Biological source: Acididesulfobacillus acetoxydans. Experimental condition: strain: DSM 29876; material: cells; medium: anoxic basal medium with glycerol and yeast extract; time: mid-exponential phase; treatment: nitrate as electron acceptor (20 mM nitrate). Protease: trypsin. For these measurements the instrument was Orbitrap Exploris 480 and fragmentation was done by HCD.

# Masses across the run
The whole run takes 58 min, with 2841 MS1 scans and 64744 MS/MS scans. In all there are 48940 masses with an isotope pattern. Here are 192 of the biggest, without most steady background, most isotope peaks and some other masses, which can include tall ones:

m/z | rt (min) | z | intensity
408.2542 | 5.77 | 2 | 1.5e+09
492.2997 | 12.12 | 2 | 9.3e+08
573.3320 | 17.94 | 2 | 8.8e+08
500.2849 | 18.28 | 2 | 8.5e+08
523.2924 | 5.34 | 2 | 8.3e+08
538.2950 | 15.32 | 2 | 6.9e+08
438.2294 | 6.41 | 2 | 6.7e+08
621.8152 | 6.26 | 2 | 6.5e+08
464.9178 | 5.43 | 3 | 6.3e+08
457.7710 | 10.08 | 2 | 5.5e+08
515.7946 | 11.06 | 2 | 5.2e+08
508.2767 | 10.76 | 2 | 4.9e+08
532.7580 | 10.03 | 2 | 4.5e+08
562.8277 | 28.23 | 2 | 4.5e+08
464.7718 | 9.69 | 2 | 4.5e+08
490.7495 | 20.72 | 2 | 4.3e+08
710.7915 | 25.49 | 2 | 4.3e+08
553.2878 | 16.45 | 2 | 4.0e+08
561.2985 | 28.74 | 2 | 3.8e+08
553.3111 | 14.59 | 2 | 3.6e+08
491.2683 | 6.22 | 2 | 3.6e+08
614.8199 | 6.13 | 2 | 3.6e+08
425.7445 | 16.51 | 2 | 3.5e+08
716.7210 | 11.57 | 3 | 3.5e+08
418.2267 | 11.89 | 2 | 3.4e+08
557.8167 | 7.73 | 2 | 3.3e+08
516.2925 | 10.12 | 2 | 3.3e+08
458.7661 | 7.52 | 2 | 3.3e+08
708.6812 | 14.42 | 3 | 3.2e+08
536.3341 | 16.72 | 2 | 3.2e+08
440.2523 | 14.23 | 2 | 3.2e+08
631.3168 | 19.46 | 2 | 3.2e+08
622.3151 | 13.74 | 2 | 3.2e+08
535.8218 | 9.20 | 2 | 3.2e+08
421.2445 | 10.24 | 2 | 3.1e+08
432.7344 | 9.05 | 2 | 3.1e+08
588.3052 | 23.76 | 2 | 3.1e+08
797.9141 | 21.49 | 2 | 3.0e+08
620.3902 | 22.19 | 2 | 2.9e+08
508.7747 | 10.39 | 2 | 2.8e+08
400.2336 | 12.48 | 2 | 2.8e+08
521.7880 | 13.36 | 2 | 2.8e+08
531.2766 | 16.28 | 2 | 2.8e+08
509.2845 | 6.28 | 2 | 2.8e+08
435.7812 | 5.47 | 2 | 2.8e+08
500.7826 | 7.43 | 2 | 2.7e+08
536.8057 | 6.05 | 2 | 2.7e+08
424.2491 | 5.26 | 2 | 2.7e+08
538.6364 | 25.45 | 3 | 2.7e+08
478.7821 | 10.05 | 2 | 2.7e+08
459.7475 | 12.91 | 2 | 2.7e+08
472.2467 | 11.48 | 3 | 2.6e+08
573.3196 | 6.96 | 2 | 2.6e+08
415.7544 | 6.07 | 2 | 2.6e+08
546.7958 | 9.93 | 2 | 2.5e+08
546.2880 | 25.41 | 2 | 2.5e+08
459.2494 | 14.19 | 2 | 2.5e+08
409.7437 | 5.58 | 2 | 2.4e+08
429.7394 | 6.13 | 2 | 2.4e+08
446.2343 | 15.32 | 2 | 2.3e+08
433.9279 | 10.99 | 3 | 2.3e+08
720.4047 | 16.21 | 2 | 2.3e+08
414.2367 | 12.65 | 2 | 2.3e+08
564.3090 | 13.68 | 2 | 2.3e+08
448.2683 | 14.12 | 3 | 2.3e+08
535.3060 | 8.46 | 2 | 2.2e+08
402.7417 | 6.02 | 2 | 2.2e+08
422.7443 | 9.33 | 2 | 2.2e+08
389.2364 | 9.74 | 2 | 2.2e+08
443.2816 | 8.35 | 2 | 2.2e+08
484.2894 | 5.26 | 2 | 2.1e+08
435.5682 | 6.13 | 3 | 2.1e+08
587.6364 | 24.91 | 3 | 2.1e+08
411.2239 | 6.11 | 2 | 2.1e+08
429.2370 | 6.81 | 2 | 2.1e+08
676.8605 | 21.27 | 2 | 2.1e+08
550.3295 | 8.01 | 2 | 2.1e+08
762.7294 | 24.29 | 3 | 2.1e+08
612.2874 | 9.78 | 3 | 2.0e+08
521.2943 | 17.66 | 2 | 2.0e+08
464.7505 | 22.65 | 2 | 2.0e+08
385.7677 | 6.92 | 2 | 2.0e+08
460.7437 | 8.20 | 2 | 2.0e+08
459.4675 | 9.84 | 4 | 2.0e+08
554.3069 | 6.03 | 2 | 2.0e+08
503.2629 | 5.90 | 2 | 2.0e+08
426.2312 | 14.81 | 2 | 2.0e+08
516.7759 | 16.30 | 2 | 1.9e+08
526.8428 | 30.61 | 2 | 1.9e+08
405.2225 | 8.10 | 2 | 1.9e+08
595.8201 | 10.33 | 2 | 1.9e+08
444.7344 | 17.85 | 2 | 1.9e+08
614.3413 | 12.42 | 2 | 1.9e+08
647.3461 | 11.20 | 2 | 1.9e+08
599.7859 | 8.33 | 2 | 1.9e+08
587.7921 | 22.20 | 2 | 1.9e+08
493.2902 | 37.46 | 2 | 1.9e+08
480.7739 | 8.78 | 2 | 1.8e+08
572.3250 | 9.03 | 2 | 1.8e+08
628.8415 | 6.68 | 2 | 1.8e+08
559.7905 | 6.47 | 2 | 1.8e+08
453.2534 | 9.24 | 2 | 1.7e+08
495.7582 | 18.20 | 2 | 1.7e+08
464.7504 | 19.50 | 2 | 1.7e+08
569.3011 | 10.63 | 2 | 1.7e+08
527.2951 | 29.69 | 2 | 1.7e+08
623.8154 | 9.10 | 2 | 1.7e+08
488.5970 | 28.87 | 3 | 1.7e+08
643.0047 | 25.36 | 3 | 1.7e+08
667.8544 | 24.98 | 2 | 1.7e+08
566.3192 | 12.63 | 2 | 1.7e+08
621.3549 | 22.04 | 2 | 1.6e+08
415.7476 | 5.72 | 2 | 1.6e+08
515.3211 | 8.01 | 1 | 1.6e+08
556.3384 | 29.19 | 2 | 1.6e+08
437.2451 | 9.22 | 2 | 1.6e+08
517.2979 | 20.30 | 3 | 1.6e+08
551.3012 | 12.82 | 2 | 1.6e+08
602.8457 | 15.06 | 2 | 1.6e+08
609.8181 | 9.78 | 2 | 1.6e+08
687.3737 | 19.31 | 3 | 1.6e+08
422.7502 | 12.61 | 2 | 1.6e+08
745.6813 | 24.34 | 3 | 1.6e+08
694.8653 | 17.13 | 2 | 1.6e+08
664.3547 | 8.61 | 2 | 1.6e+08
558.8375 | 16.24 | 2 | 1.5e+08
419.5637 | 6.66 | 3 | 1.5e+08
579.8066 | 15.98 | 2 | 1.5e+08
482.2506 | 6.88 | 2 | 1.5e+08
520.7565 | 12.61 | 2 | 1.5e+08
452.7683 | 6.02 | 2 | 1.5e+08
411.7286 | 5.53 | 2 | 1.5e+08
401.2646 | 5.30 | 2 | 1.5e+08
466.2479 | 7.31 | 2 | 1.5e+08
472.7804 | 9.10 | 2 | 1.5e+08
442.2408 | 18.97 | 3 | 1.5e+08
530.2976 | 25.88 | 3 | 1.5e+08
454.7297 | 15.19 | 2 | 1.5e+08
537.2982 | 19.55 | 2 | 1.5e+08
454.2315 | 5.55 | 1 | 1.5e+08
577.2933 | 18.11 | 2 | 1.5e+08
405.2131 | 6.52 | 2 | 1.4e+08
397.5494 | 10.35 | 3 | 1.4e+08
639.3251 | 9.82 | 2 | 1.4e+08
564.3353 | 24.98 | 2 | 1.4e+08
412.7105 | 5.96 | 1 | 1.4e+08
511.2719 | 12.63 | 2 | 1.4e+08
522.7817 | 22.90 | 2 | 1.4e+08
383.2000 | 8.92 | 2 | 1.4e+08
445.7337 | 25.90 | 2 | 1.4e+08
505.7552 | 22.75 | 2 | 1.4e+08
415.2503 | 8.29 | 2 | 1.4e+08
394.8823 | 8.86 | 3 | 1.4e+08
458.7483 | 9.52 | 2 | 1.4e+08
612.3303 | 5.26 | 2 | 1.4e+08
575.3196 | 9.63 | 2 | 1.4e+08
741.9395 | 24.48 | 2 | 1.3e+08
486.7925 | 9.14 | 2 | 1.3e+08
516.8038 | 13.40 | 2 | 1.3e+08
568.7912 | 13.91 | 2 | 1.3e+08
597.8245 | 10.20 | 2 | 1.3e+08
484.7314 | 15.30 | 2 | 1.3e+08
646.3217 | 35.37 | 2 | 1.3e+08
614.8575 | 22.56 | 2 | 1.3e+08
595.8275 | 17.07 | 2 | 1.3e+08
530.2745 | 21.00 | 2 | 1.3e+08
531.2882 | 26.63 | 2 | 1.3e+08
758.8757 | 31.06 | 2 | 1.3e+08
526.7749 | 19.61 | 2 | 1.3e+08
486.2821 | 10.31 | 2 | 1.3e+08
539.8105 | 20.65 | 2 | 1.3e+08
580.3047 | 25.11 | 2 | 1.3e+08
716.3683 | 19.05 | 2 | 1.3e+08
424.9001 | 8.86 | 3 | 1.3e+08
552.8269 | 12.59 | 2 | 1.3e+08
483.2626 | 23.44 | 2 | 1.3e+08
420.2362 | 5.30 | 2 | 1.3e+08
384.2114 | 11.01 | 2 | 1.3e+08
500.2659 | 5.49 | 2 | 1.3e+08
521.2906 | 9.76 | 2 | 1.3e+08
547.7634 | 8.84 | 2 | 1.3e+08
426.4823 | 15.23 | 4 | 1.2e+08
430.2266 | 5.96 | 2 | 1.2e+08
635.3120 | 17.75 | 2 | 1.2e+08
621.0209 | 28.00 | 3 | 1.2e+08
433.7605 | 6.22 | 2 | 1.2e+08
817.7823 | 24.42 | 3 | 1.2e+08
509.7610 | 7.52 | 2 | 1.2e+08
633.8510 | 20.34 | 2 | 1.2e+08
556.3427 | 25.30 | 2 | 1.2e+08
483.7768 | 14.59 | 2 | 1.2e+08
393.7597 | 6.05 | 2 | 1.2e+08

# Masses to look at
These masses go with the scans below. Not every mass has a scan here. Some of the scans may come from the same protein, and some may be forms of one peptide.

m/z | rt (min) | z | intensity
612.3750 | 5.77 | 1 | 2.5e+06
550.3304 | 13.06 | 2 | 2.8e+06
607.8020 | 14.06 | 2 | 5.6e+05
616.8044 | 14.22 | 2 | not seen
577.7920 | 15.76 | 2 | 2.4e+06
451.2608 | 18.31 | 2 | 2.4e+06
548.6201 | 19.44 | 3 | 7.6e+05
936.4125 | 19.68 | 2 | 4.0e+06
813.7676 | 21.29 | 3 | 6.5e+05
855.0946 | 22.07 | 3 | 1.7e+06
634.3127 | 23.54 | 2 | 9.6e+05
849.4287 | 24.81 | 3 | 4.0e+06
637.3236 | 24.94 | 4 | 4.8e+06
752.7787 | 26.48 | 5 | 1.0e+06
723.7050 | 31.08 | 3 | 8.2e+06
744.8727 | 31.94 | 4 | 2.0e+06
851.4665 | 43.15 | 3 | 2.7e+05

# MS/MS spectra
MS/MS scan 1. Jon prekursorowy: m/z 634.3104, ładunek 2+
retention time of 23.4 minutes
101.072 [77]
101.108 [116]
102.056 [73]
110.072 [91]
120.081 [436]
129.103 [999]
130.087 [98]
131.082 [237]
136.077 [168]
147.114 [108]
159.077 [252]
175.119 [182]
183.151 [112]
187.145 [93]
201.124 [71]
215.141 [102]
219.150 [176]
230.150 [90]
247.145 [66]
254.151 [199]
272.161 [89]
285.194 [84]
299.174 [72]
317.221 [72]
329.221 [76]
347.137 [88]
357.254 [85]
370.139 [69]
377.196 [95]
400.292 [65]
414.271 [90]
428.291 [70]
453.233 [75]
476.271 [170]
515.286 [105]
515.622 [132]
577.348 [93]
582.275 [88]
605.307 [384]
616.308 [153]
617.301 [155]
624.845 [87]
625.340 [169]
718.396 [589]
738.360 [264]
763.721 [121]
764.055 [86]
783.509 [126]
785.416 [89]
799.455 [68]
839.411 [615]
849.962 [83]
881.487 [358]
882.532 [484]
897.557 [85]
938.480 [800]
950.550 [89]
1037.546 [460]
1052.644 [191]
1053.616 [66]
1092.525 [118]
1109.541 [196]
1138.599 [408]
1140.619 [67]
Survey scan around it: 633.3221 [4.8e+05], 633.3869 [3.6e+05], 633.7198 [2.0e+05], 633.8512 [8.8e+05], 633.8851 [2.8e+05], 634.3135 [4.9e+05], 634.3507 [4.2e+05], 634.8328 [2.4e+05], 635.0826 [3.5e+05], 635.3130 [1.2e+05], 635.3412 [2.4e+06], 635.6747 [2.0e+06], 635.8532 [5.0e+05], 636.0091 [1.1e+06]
Identified fragments:
175.12,y1+
377.20,y3+
476.27,y4+
605.31,y5+
718.40,y6+
938.48,y8+
1109.54,y10+
159.08,b2+
1092.53,y10-NH3+
582.28,y11-NH3++
370.14,b5-NH3+
131.08,a2+
102.06,E immonium
136.08,Y immonium
Candidate peptides:
#1 SAGNGYLEVMAR, 0.99
From: Threonine synthase (DEACI_0848, A0A8S0XAP4)
Probable second peptide in the scan: KTVVTGVEMFR (2+, m/z 633.85): b2+ 230.15, b3+ 329.22, b4+ 428.29, y6+ 738.36, y7+ 839.41, y9+ 1037.55, y10+ 1138.60

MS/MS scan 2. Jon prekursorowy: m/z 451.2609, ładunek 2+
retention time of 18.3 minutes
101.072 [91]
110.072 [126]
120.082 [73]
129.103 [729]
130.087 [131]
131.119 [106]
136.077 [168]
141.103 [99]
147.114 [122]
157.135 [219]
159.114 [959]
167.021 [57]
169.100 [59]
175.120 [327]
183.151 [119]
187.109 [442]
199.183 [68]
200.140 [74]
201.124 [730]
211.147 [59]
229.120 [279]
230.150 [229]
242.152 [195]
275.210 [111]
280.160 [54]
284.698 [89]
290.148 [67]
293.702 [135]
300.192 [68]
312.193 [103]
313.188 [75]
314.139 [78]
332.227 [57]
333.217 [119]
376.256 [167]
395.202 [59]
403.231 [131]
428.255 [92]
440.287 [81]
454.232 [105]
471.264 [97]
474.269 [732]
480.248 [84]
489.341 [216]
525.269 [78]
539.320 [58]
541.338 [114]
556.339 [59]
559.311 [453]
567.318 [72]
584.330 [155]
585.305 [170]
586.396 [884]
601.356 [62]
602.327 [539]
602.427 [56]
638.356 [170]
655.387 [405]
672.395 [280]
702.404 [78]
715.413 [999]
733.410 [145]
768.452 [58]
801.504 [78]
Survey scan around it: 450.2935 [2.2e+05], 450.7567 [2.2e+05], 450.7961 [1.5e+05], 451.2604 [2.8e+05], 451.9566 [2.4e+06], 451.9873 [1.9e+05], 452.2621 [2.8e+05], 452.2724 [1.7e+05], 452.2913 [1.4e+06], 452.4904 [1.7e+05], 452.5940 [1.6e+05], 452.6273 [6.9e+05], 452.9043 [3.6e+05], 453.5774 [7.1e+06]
Identified fragments:
175.12,y1+
290.15,y2+
403.23,y3+
474.27,y4+
602.33,y5+
715.41,y6+
187.11,b2+
300.19,b3+
428.26,b4+
585.31,y5-NH3+
169.10,b2-H2O+
159.11,a2+
313.19,internal LQA
101.07,Q immonium
Candidate peptides:
#1 SVLQAIDR, 0.99
From: D-alanine--D-alanine ligase (ddl, A0A8S0VXI6)
Probable second peptide in the scan: ALKDLNLPLTKK (3+, m/z 451.96): y1+ 147.11, y2+ 275.21, y3+ 376.26, y4+ 489.34, b5+ 541.34, y5+ 586.40

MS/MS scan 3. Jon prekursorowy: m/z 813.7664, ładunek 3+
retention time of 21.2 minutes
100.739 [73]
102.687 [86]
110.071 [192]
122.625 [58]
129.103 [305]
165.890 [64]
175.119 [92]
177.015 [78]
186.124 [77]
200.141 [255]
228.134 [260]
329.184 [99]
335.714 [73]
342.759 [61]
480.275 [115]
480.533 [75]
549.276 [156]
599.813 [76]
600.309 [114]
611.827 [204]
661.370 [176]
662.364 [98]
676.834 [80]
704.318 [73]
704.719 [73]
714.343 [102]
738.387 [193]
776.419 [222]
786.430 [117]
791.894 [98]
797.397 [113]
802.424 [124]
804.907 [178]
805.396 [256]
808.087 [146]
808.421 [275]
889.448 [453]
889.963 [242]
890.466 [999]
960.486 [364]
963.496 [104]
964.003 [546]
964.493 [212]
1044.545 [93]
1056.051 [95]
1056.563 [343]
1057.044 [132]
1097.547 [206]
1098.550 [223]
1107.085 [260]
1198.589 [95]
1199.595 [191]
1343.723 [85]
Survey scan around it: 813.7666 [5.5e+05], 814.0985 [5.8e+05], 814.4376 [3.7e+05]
Identified fragments:
175.12,y1+
889.45,y10+
960.49,y11+
1097.55,y12+
549.28,y12++
1198.59,y13+
889.96,y19++
963.50,y20++
1056.05,y22++
228.13,b2+
329.18,b3+
661.37,b6+
200.14,a2+
808.09,p-NH3+++
110.07,H immonium
808.42,p-NH3+++ isotope
1098.55,y12+ isotope
Candidate peptides:
#1 NLTGKFPDAVVVTHAGGGNVTGTAR, 0.90
From: Threonine synthase (DEACI_0848, A0A8S0XAP4)

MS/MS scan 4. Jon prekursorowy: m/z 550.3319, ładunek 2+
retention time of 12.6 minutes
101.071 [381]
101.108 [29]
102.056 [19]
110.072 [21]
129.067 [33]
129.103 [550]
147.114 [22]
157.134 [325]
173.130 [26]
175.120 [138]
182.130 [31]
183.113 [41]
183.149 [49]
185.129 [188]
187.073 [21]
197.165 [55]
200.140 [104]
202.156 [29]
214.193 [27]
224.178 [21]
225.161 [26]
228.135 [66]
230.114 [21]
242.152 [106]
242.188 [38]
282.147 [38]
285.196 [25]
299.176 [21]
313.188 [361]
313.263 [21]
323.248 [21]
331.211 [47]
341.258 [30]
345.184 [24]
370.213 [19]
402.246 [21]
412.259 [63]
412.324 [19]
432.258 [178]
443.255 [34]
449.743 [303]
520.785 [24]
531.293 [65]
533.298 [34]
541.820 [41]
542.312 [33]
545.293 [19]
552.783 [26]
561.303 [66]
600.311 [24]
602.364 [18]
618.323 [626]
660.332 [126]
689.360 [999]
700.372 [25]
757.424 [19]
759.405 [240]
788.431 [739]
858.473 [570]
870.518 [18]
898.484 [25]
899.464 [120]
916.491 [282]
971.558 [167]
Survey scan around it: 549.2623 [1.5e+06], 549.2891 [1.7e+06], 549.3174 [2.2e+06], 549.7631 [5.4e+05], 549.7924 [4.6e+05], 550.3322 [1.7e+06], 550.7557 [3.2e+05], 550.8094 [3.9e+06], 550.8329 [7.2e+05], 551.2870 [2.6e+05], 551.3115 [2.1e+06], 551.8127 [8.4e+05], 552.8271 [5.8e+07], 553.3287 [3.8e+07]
Identified fragments:
175.12,y1+
402.25,y3+
531.29,y4+
660.33,y5+
759.41,y6+
858.47,y7+
971.56,y8+
242.19,b2+
341.26,b3+
224.18,b2-H2O+
225.16,b2-NH3+
323.25,b3-H2O+
101.11,a1+
214.19,a2+
313.26,a3+
541.82,p-NH3++
102.06,E immonium
Candidate peptides:
#1 KIVVEENIR, 0.99
From: D-alanine--D-alanine ligase (ddl, A0A8S0VXI6)

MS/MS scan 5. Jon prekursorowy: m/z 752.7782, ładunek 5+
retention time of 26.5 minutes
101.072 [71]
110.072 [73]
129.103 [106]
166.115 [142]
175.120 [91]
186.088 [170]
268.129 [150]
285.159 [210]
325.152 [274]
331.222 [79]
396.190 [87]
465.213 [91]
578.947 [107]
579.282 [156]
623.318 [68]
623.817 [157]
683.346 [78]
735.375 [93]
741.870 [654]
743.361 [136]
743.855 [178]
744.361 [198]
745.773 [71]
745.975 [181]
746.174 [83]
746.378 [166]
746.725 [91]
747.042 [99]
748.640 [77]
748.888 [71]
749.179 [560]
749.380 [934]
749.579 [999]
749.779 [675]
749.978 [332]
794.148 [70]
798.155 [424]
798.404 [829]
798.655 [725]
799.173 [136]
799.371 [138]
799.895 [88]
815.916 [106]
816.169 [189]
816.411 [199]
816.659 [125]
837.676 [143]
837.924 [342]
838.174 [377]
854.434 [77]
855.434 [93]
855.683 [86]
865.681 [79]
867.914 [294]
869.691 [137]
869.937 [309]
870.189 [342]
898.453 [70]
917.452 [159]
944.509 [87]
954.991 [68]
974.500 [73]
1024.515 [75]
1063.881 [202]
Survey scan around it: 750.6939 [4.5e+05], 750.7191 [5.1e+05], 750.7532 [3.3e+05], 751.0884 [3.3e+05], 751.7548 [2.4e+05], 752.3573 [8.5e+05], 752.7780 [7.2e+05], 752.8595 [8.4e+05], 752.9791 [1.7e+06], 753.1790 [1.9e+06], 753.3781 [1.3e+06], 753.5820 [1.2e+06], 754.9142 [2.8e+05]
Identified fragments:
175.12,y1+
331.22,y2+
166.12,y2++
741.87,y12++
867.91,y14++
578.95,y14+++
917.45,y15++
1024.52,y17++
683.35,y17+++
186.09,b2+
285.16,b3+
743.36,b16++
268.13,b3-NH3+
325.15,b4-NH3+
396.19,b5-NH3+
898.45,b19-H2O++
954.99,b20-H2O++
101.07,a1+
749.18,p-H2O^5
749.38,p-NH3^5
110.07,H immonium
579.28,y14+++ isotope
749.58,p-NH3^5 isotope
749.78,p-NH3^5 2nd isotope
749.98,p-NH3^5 3rd isotope
Candidate peptides:
#1 QGVGASAPGEFGRDGVQVTLVHDPENPHFMALDRR, 0.90
From: D-alanine--D-alanine ligase (ddl, A0A8S0VXI6)

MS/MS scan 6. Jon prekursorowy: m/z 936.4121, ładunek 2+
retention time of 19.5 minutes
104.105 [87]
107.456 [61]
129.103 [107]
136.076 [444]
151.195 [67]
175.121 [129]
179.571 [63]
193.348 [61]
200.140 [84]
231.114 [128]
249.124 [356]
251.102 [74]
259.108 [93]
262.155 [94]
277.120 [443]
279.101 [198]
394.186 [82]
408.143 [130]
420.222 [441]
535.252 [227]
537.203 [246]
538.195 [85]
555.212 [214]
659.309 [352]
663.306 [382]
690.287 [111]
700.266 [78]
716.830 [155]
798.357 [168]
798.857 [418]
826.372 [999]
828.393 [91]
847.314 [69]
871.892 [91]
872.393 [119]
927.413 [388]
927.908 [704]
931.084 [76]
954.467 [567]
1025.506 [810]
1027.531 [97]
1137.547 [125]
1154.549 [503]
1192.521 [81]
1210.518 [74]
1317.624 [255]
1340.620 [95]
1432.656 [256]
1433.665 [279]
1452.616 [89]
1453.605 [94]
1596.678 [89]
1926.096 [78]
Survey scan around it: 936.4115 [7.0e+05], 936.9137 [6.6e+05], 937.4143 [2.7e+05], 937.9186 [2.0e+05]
Identified fragments:
175.12,y1+
262.16,y2+
420.22,y4+
535.25,y5+
663.31,y6+
826.37,y7+
954.47,y8+
1025.51,y9+
1154.55,y10+
1317.62,y11+
659.31,y11++
1432.66,y12+
716.83,y12++
798.36,y13++
871.89,y14++
277.12,b2+
555.21,b4+
847.31,b6+
1452.62,b11+
259.11,b2-H2O+
537.20,b4-H2O+
700.27,b5-H2O+
249.12,a2+
927.41,p-H2O++
927.91,p-NH3++
200.14,internal AK
251.10,internal YD-CO
279.10,internal YD
408.14,internal DYE
136.08,Y immonium
872.39,y14++ isotope
1433.67,y12+ isotope
Candidate peptides:
#1 EFYDYEAKYQDSASR, 0.99
From: D-alanine--D-alanine ligase (ddl, A0A8S0VXI6)

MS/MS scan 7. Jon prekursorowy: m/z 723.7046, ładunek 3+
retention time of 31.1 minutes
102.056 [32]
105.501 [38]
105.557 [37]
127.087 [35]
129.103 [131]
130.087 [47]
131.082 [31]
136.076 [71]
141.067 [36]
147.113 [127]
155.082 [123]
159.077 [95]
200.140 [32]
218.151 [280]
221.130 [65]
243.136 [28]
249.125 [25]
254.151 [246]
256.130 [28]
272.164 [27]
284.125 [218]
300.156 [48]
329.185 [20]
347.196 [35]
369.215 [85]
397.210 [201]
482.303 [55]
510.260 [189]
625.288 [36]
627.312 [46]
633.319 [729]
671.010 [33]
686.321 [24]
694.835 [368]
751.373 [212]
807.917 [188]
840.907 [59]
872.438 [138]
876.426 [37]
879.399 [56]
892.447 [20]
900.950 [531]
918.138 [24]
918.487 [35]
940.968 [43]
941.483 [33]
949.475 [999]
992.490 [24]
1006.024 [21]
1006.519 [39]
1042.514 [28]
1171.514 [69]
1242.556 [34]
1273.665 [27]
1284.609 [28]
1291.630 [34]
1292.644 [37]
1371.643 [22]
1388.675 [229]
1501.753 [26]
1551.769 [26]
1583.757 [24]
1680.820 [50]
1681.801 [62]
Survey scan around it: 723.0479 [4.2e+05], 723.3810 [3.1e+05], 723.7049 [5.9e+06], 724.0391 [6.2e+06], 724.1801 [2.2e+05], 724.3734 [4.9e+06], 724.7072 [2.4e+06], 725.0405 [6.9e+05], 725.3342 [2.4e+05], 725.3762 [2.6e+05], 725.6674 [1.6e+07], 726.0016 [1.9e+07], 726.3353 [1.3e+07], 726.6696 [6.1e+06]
Identified fragments:
147.11,y1+
218.15,y2+
347.20,y3+
510.26,y4+
625.29,y5+
1388.68,y11+
694.84,y11++
1501.75,y12+
751.37,y12++
807.92,y13++
872.44,y14++
900.95,y15++
949.48,y16++
633.32,y16+++
1006.02,y17++
159.08,b2+
272.16,b3+
369.22,b4+
129.10,y1-H2O+
130.09,y1-NH3+
200.14,y2-H2O+
329.19,y3-H2O+
1371.64,y11-NH3+
686.32,y11-NH3++
892.45,y15-NH3++
940.97,y16-NH3++
141.07,b2-H2O+
254.15,b3-H2O+
131.08,a2+
127.09,internal PG-CO
155.08,internal PG
243.14,internal EI
284.13,internal PGE
300.16,internal GEI
397.21,internal LPGE
102.06,E immonium
136.08,Y immonium
1006.52,y17++ isotope
Candidate peptides:
#1 ASLPGEILPAREFYDYEAK, 0.99
From: D-alanine--D-alanine ligase (ddl, A0A8S0VXI6)

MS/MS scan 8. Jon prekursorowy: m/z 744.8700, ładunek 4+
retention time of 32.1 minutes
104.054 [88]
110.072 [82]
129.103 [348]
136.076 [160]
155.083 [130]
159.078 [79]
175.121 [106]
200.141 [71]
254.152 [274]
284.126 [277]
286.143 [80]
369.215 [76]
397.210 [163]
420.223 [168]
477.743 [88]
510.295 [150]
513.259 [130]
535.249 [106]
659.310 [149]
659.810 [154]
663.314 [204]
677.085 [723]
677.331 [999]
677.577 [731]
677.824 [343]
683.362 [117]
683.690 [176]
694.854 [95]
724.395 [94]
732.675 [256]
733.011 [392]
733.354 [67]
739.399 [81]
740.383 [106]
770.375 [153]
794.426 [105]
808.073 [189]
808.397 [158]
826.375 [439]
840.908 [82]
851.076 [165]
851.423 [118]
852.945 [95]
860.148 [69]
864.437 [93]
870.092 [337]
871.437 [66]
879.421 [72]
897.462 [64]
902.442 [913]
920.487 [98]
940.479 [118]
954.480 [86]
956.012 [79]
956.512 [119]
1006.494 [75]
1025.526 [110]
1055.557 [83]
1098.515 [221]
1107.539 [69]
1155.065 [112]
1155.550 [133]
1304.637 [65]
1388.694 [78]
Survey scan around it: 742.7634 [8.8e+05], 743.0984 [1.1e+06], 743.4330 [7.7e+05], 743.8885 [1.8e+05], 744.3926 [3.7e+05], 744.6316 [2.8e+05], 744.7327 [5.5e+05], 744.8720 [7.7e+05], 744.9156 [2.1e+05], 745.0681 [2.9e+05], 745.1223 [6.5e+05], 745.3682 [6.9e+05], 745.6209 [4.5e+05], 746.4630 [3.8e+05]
Relative to scan 7, the neutral mass is about 807.36 Da heavier. Shared peaks include that scan's b2+ and b4+. Shifted by that mass, divided by the ion's charge: scan 7's y1+ to 954.48 (y8+ here), y2+ to 1025.53 (y9+ here), y11++ to 1098.52 (y18++ here), y12++ to 1155.07 (y19++ here), y15++ to 1304.64 (y22++ here).
Identified fragments:
175.12,y1+
420.22,y4+
535.25,y5+
663.31,y6+
826.38,y7+
954.48,y8+
477.74,y8++
1025.53,y9+
513.26,y9++
659.31,y11++
1098.52,y18++
732.68,y18+++
1155.07,y19++
770.38,y19+++
808.07,y20+++
851.08,y21+++
1304.64,y22++
870.09,y22+++
902.44,y23+++
677.09,y23++++
159.08,b2+
369.22,b4+
254.15,b3-H2O+
740.38,p-H2O++++
284.13,internal PGE
397.21,internal LPGE
510.30,internal PGEIL
136.08,Y immonium
659.81,y11++ isotope
677.33,y23++++ isotope
677.58,y23++++ 2nd isotope
677.82,y23++++ 3rd isotope
733.01,y18+++ isotope
Candidate peptides:
#1 ASLPGEILPAREFYDYEAKYQDSASR, 0.99
From: D-alanine--D-alanine ligase (ddl, A0A8S0VXI6)

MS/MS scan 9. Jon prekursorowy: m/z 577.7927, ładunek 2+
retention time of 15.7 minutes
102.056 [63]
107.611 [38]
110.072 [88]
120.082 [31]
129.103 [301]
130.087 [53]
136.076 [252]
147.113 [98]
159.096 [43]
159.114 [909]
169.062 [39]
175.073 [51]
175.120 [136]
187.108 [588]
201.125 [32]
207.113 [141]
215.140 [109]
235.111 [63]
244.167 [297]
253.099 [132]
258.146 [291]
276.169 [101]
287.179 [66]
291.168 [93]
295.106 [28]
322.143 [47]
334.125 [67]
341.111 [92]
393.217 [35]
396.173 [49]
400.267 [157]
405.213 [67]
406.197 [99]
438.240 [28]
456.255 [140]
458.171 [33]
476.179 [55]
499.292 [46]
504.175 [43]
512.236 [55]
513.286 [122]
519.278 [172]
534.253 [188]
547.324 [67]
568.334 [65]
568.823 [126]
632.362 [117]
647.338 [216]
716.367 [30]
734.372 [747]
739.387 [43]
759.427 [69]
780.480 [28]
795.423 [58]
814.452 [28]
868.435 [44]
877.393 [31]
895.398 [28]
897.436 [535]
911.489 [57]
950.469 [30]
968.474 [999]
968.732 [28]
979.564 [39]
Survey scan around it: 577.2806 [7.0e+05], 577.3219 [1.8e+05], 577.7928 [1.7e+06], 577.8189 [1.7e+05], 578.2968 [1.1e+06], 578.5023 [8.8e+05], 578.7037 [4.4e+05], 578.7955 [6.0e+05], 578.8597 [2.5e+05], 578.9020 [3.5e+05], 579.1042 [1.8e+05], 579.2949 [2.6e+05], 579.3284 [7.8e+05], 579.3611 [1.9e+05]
Identified fragments:
175.12,y1+
276.17,y2+
405.21,y3+
534.25,y4+
647.34,y5+
734.37,y6+
897.44,y7+
968.47,y8+
187.11,b2+
258.15,b3+
716.37,y6-H2O+
950.47,y8-H2O+
159.11,a2+
201.13,internal SI
207.11,internal AY-CO
235.11,internal AY
322.14,internal AYS
102.06,E immonium
136.08,Y immonium
Candidate peptides:
#1 SVAYSIEETR, 0.99
From: Threonine synthase (DEACI_0848, A0A8S0XAP4)

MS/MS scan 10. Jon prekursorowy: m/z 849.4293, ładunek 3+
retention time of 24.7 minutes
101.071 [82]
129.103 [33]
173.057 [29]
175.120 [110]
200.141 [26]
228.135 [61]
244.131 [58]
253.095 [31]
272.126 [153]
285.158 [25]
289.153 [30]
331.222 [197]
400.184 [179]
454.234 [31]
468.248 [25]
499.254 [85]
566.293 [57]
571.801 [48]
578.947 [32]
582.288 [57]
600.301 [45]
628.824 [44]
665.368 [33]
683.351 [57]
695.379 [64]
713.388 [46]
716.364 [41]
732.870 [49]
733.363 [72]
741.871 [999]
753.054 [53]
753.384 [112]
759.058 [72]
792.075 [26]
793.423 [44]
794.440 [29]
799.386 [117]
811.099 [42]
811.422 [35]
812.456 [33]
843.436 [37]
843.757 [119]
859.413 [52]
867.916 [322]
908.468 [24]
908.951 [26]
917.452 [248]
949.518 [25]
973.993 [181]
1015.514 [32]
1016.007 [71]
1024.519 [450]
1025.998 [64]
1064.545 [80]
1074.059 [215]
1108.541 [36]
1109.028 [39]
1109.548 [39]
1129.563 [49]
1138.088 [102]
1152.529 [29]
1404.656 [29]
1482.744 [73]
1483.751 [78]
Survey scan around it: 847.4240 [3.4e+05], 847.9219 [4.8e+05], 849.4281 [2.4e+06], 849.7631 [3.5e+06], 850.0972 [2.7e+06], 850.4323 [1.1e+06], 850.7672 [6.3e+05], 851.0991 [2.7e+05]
Against scan 5, this peptide measures about 1213.59 Da lighter. Shared peaks include scan 5's y1+, y2+, y12++, y14++, y15++ and y17++.
Identified fragments:
175.12,y1+
331.22,y2+
571.80,y9++
628.82,y10++
1482.74,y12+
741.87,y12++
799.39,y13++
867.92,y14++
917.45,y15++
973.99,y16++
1024.52,y17++
1074.06,y18++
1138.09,y19++
759.06,y19+++
792.08,y20+++
173.06,b2+
272.13,b3+
400.18,b4+
499.25,b5+
600.30,b6+
713.39,b7+
812.46,b8+
949.52,b9+
1064.55,b10+
1108.54,b20++
732.87,y12-H2O++
733.36,y12-NH3++
1015.51,y17-H2O++
1016.01,y17-NH3++
1129.56,y19-NH3++
582.29,b6-H2O+
695.38,b7-H2O+
794.44,b8-H2O+
244.13,a3+
843.76,p-NH3+++
200.14,internal VQ-CO
228.14,internal VQ
253.10,internal HD
285.16,internal GVQ
101.07,Q immonium
1483.75,y12+ isotope
Candidate peptides:
#1 DGVQVTLVHDPENPHFMALDRR, 0.99
From: D-alanine--D-alanine ligase (ddl, A0A8S0VXI6)

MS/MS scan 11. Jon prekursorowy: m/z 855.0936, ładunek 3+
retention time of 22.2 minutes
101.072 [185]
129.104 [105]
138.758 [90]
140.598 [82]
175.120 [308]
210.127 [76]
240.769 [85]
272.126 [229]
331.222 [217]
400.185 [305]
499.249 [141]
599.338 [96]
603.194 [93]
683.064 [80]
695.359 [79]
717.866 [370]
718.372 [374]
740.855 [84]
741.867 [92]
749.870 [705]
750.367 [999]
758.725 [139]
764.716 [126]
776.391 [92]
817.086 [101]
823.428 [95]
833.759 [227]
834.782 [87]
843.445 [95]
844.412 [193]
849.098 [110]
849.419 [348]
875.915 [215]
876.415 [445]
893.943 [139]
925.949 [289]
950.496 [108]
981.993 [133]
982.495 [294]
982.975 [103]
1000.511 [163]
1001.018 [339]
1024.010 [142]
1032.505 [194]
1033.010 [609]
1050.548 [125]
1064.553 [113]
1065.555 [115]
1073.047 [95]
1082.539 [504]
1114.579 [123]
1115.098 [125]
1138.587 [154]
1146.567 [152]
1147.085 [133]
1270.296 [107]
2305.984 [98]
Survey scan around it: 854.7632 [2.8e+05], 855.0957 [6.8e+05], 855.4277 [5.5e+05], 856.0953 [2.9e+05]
Identified fragments:
175.12,y1+
331.22,y2+
750.37,y12++
876.42,y14++
925.95,y15++
982.50,y16++
1033.01,y17++
1082.54,y18++
1146.57,y19++
764.72,y19+++
272.13,b3+
400.19,b4+
499.25,b5+
1064.55,b10+
893.94,b16++
844.41,y14-CH4SO++
1024.01,y17-H2O++
1050.55,y18-CH4SO++
1114.58,y19-CH4SO++
695.36,b7-H2O+
833.76,p-CH4SO+++
849.10,p-H2O+++
849.42,p-NH3+++
101.07,Q immonium
1065.56,b10+ isotope
Candidate peptides:
#1 DGVQVTLVHDPEN(deam)PHFM(ox)ALDRR, 0.45
#2 DGVQVTLVHDPEN(deam)PH(ox)FMALDRR, 0.05
Positional isomers that this scan does not fully resolve.
From: D-alanine--D-alanine ligase (ddl, A0A8S0VXI6), if the peptide is right

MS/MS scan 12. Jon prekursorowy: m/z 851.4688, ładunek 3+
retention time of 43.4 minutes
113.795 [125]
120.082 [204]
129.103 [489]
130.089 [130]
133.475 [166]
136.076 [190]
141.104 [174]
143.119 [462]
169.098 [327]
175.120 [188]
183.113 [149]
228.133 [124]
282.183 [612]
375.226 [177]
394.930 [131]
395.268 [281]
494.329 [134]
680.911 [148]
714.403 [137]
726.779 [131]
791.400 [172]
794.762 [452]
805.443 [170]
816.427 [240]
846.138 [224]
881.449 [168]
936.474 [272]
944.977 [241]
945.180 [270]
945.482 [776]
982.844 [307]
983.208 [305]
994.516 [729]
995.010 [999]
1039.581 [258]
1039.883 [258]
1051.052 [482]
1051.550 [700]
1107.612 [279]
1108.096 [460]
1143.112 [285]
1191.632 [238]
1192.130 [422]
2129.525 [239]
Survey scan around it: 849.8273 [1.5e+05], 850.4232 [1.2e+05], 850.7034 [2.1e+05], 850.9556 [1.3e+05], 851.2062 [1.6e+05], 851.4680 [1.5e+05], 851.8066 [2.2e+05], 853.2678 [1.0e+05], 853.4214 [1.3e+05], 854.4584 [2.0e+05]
Identified fragments:
375.23,y3+
714.40,y6+
816.43,y15++
944.98,y17++
994.52,y18++
1051.05,y19++
1107.61,y20++
1143.11,y21++
1191.63,y22++
794.76,y22+++
129.10,y1-H2O+
936.47,y17-NH3++
143.12,a2+
282.18,internal IPA
395.27,internal IPAL
120.08,F immonium
995.01,y18++ isotope
1051.55,y19++ isotope
1192.13,y22++ isotope
Candidate peptides:
#1 GIPALIVQEVFDSAGRGQPEIVEK, 0.90
From: Threonine synthase (DEACI_0848, A0A8S0XAP4)

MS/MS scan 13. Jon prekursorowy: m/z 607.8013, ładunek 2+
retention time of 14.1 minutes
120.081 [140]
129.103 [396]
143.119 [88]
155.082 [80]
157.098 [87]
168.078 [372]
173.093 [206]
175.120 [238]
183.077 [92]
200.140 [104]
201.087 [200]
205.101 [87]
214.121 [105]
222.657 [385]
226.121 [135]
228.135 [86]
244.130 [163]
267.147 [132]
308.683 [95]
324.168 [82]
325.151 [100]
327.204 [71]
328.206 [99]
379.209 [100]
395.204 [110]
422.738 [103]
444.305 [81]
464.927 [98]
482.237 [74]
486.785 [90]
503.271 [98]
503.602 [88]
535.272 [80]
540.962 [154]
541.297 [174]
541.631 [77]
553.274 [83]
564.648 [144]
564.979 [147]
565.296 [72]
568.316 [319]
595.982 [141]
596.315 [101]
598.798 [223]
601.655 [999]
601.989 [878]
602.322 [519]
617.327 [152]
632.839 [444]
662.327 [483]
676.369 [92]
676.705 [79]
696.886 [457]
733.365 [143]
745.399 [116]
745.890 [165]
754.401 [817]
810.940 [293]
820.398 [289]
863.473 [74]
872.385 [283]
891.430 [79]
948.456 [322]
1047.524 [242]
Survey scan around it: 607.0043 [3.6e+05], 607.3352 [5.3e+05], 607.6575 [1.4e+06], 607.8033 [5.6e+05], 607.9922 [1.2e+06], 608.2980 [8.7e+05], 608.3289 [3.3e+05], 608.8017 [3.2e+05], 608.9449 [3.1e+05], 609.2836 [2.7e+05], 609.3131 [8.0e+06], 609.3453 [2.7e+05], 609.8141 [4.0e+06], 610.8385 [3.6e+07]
Identified fragments: none made
Candidate peptides: no reliable match

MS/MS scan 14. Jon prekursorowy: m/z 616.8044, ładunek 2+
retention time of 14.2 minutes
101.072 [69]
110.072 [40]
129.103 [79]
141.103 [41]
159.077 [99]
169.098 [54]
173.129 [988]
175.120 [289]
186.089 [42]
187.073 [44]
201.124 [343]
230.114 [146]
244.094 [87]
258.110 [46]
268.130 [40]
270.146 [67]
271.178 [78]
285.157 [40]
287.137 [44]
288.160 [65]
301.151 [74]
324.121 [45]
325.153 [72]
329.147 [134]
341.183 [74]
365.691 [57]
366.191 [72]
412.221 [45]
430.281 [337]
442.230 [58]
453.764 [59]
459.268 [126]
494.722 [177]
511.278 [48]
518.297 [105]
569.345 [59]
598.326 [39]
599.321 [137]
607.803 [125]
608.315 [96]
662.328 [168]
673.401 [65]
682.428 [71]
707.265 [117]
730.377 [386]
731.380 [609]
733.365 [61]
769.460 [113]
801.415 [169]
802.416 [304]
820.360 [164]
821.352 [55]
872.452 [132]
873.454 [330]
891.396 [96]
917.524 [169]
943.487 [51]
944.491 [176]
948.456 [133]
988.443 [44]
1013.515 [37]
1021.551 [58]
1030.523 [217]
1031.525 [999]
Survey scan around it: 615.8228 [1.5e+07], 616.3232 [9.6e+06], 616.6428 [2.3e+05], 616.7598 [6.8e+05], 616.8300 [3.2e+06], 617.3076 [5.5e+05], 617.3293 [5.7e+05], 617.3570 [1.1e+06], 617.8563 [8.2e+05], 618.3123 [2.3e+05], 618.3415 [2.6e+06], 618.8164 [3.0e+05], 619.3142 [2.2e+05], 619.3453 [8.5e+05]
Relative to scan 5, this peptide measures about 2527.26 Da lighter. The peaks in common include scan 5's b2+, b3+ and y1+.
Identified fragments:
175.12,y1+
662.33,y6+
733.37,y7+
948.46,y10+
186.09,b2+
285.16,b3+
268.13,b3-NH3+
325.15,b4-NH3+
101.07,a1+
607.80,p-H2O++
Candidate peptides:
#1 QGVGASAPGEFGR, 0.90
From: D-alanine--D-alanine ligase (ddl, A0A8S0VXI6)
Probable second peptide in the scan: TVSAAAPDLTER (2+, m/z 615.82): b2+ 201.12, y4+ 518.30, b7+ 598.33, y6+ 730.38, y7+ 801.42, y8+ 872.45, y9+ 943.49, y10+ 1030.52

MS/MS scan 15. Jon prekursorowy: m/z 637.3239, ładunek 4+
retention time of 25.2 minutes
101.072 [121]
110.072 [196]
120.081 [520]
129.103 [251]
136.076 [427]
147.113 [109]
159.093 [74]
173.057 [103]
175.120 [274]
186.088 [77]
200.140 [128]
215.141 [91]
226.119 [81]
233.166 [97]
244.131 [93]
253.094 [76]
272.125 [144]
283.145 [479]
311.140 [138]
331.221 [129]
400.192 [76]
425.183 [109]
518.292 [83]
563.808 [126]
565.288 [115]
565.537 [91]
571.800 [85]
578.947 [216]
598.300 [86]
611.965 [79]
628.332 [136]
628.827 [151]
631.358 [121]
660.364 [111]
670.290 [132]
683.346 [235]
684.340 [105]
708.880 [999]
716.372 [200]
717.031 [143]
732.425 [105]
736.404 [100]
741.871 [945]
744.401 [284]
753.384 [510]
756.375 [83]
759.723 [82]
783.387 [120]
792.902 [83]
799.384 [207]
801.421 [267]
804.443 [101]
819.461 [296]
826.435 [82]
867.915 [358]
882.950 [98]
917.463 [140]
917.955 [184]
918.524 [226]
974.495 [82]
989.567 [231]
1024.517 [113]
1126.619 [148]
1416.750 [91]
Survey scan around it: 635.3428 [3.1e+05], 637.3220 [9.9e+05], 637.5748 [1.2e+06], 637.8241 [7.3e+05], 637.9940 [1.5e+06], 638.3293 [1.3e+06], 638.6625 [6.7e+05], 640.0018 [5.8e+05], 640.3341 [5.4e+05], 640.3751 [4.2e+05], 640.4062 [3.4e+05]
The same neutral mass as scan 10, in a different charge state. The peaks in common include scan 10's y1+, y2+, y9++, y10++, y12++, y13++, y14++ and y17++.
Identified fragments:
175.12,y1+
331.22,y2+
571.80,y9++
628.83,y10++
741.87,y12++
799.38,y13++
867.92,y14++
578.95,y14+++
611.97,y15+++
1024.52,y17++
683.35,y17+++
716.37,y18+++
173.06,b2+
272.13,b3+
684.34,y11-H2O++
244.13,a3+
101.07,Q immonium
110.07,H immonium
120.08,F immonium
Candidate peptides:
#1 DGVQVTLVHDPENPHFMALDRR, 0.99
From: D-alanine--D-alanine ligase (ddl, A0A8S0VXI6)
Probable second peptide in the scan: FYNAPSGWAVSTIDQKK (3+, m/z 638.00): y1+ 147.11, b2+ 311.14, b3+ 425.18, y4+ 518.29, y6+ 732.43, y7+ 819.46, y8+ 918.52, y9+ 989.57, y13+ 1416.75

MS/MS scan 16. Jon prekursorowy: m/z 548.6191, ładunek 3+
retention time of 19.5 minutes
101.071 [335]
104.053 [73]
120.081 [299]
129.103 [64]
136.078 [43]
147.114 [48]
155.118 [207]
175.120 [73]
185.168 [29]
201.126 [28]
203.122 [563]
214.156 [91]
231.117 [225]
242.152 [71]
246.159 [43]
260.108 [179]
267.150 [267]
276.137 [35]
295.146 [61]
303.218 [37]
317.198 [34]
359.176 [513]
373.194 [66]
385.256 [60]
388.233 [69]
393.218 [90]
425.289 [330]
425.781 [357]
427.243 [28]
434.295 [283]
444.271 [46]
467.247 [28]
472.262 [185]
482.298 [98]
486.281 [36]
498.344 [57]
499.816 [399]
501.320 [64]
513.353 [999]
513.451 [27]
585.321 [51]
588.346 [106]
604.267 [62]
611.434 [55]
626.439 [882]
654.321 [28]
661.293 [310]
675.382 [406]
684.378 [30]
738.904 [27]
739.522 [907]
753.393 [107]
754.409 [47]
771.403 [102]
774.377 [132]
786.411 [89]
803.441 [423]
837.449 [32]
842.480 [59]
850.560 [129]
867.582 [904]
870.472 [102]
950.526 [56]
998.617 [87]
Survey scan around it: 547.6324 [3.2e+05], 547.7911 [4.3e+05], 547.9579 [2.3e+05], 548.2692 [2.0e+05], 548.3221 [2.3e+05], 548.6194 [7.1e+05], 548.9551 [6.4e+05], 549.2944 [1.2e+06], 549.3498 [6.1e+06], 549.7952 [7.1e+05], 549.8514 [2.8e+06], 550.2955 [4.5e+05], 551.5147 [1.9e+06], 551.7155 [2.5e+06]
Identified fragments:
175.12,y1+
246.16,y2+
604.27,y5+
661.29,y6+
774.38,y7+
684.38,b6+
771.40,b7+
870.47,b8+
753.39,b7-H2O+
842.48,a8+
Candidate peptides:
#1 GREIEVSVLGNDEAR, 0.90
From: D-alanine--D-alanine ligase (ddl, A0A8S0VXI6)
Probable second peptide in the scan: VMQILPIRK (2+, m/z 549.35): y1+ 147.11, b2+ 231.12, y2+ 303.22, b3+ 359.18, b4+ 472.26, y4+ 513.35, y5+ 626.44, y6+ 739.52, y7+ 867.58, y8+ 998.62

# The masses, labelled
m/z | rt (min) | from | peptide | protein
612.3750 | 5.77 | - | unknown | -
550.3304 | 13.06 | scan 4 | KIVVEENIR | ddl
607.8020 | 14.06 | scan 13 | unknown | -
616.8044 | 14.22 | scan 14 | QGVGASAPGEFGR | ddl
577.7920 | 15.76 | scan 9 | SVAYSIEETR | Threonine synthase (A0A8S0XAP4)
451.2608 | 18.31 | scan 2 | SVLQAIDR | ddl
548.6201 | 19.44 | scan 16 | GREIEVSVLGNDEAR | ddl
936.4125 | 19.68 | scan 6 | EFYDYEAKYQDSASR | ddl
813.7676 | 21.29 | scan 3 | NLTGKFPDAVVVTHAGGGNVTGTAR | Threonine synthase (A0A8S0XAP4)
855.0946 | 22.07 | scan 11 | DGVQVTLVHDPEN(deam)PHFM(ox)ALDRR (only a guess) | ddl, if the peptide is right
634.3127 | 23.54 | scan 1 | SAGNGYLEVMAR | Threonine synthase (A0A8S0XAP4)
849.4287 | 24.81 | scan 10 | DGVQVTLVHDPENPHFMALDRR | ddl
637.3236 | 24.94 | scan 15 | DGVQVTLVHDPENPHFMALDRR | ddl
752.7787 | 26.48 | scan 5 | QGVGASAPGEFGRDGVQVTLVHDPENPHFMALDRR | ddl
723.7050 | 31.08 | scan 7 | ASLPGEILPAREFYDYEAK | ddl
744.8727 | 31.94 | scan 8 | ASLPGEILPAREFYDYEAKYQDSASR | ddl
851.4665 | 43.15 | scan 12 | GIPALIVQEVFDSAGRGQPEIVEK | Threonine synthase (A0A8S0XAP4)

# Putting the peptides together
- Scans 1, 3, 9 and 12: 4 peptides of Threonine synthase (DEACI_0848, A0A8S0XAP4). These scans cover residues 2-13, 44-53, 141-164 and 224-248 of its 472 residues.
- Scans 2, 4, 5, 6, 7, 8, 10, 14, 15 and 16: 9 peptides of D-alanine--D-alanine ligase (ddl, A0A8S0VXI6). These scans cover residues 28-35, 63-97 and 226-275 of its 373 residues. Scan 11 may belong here too.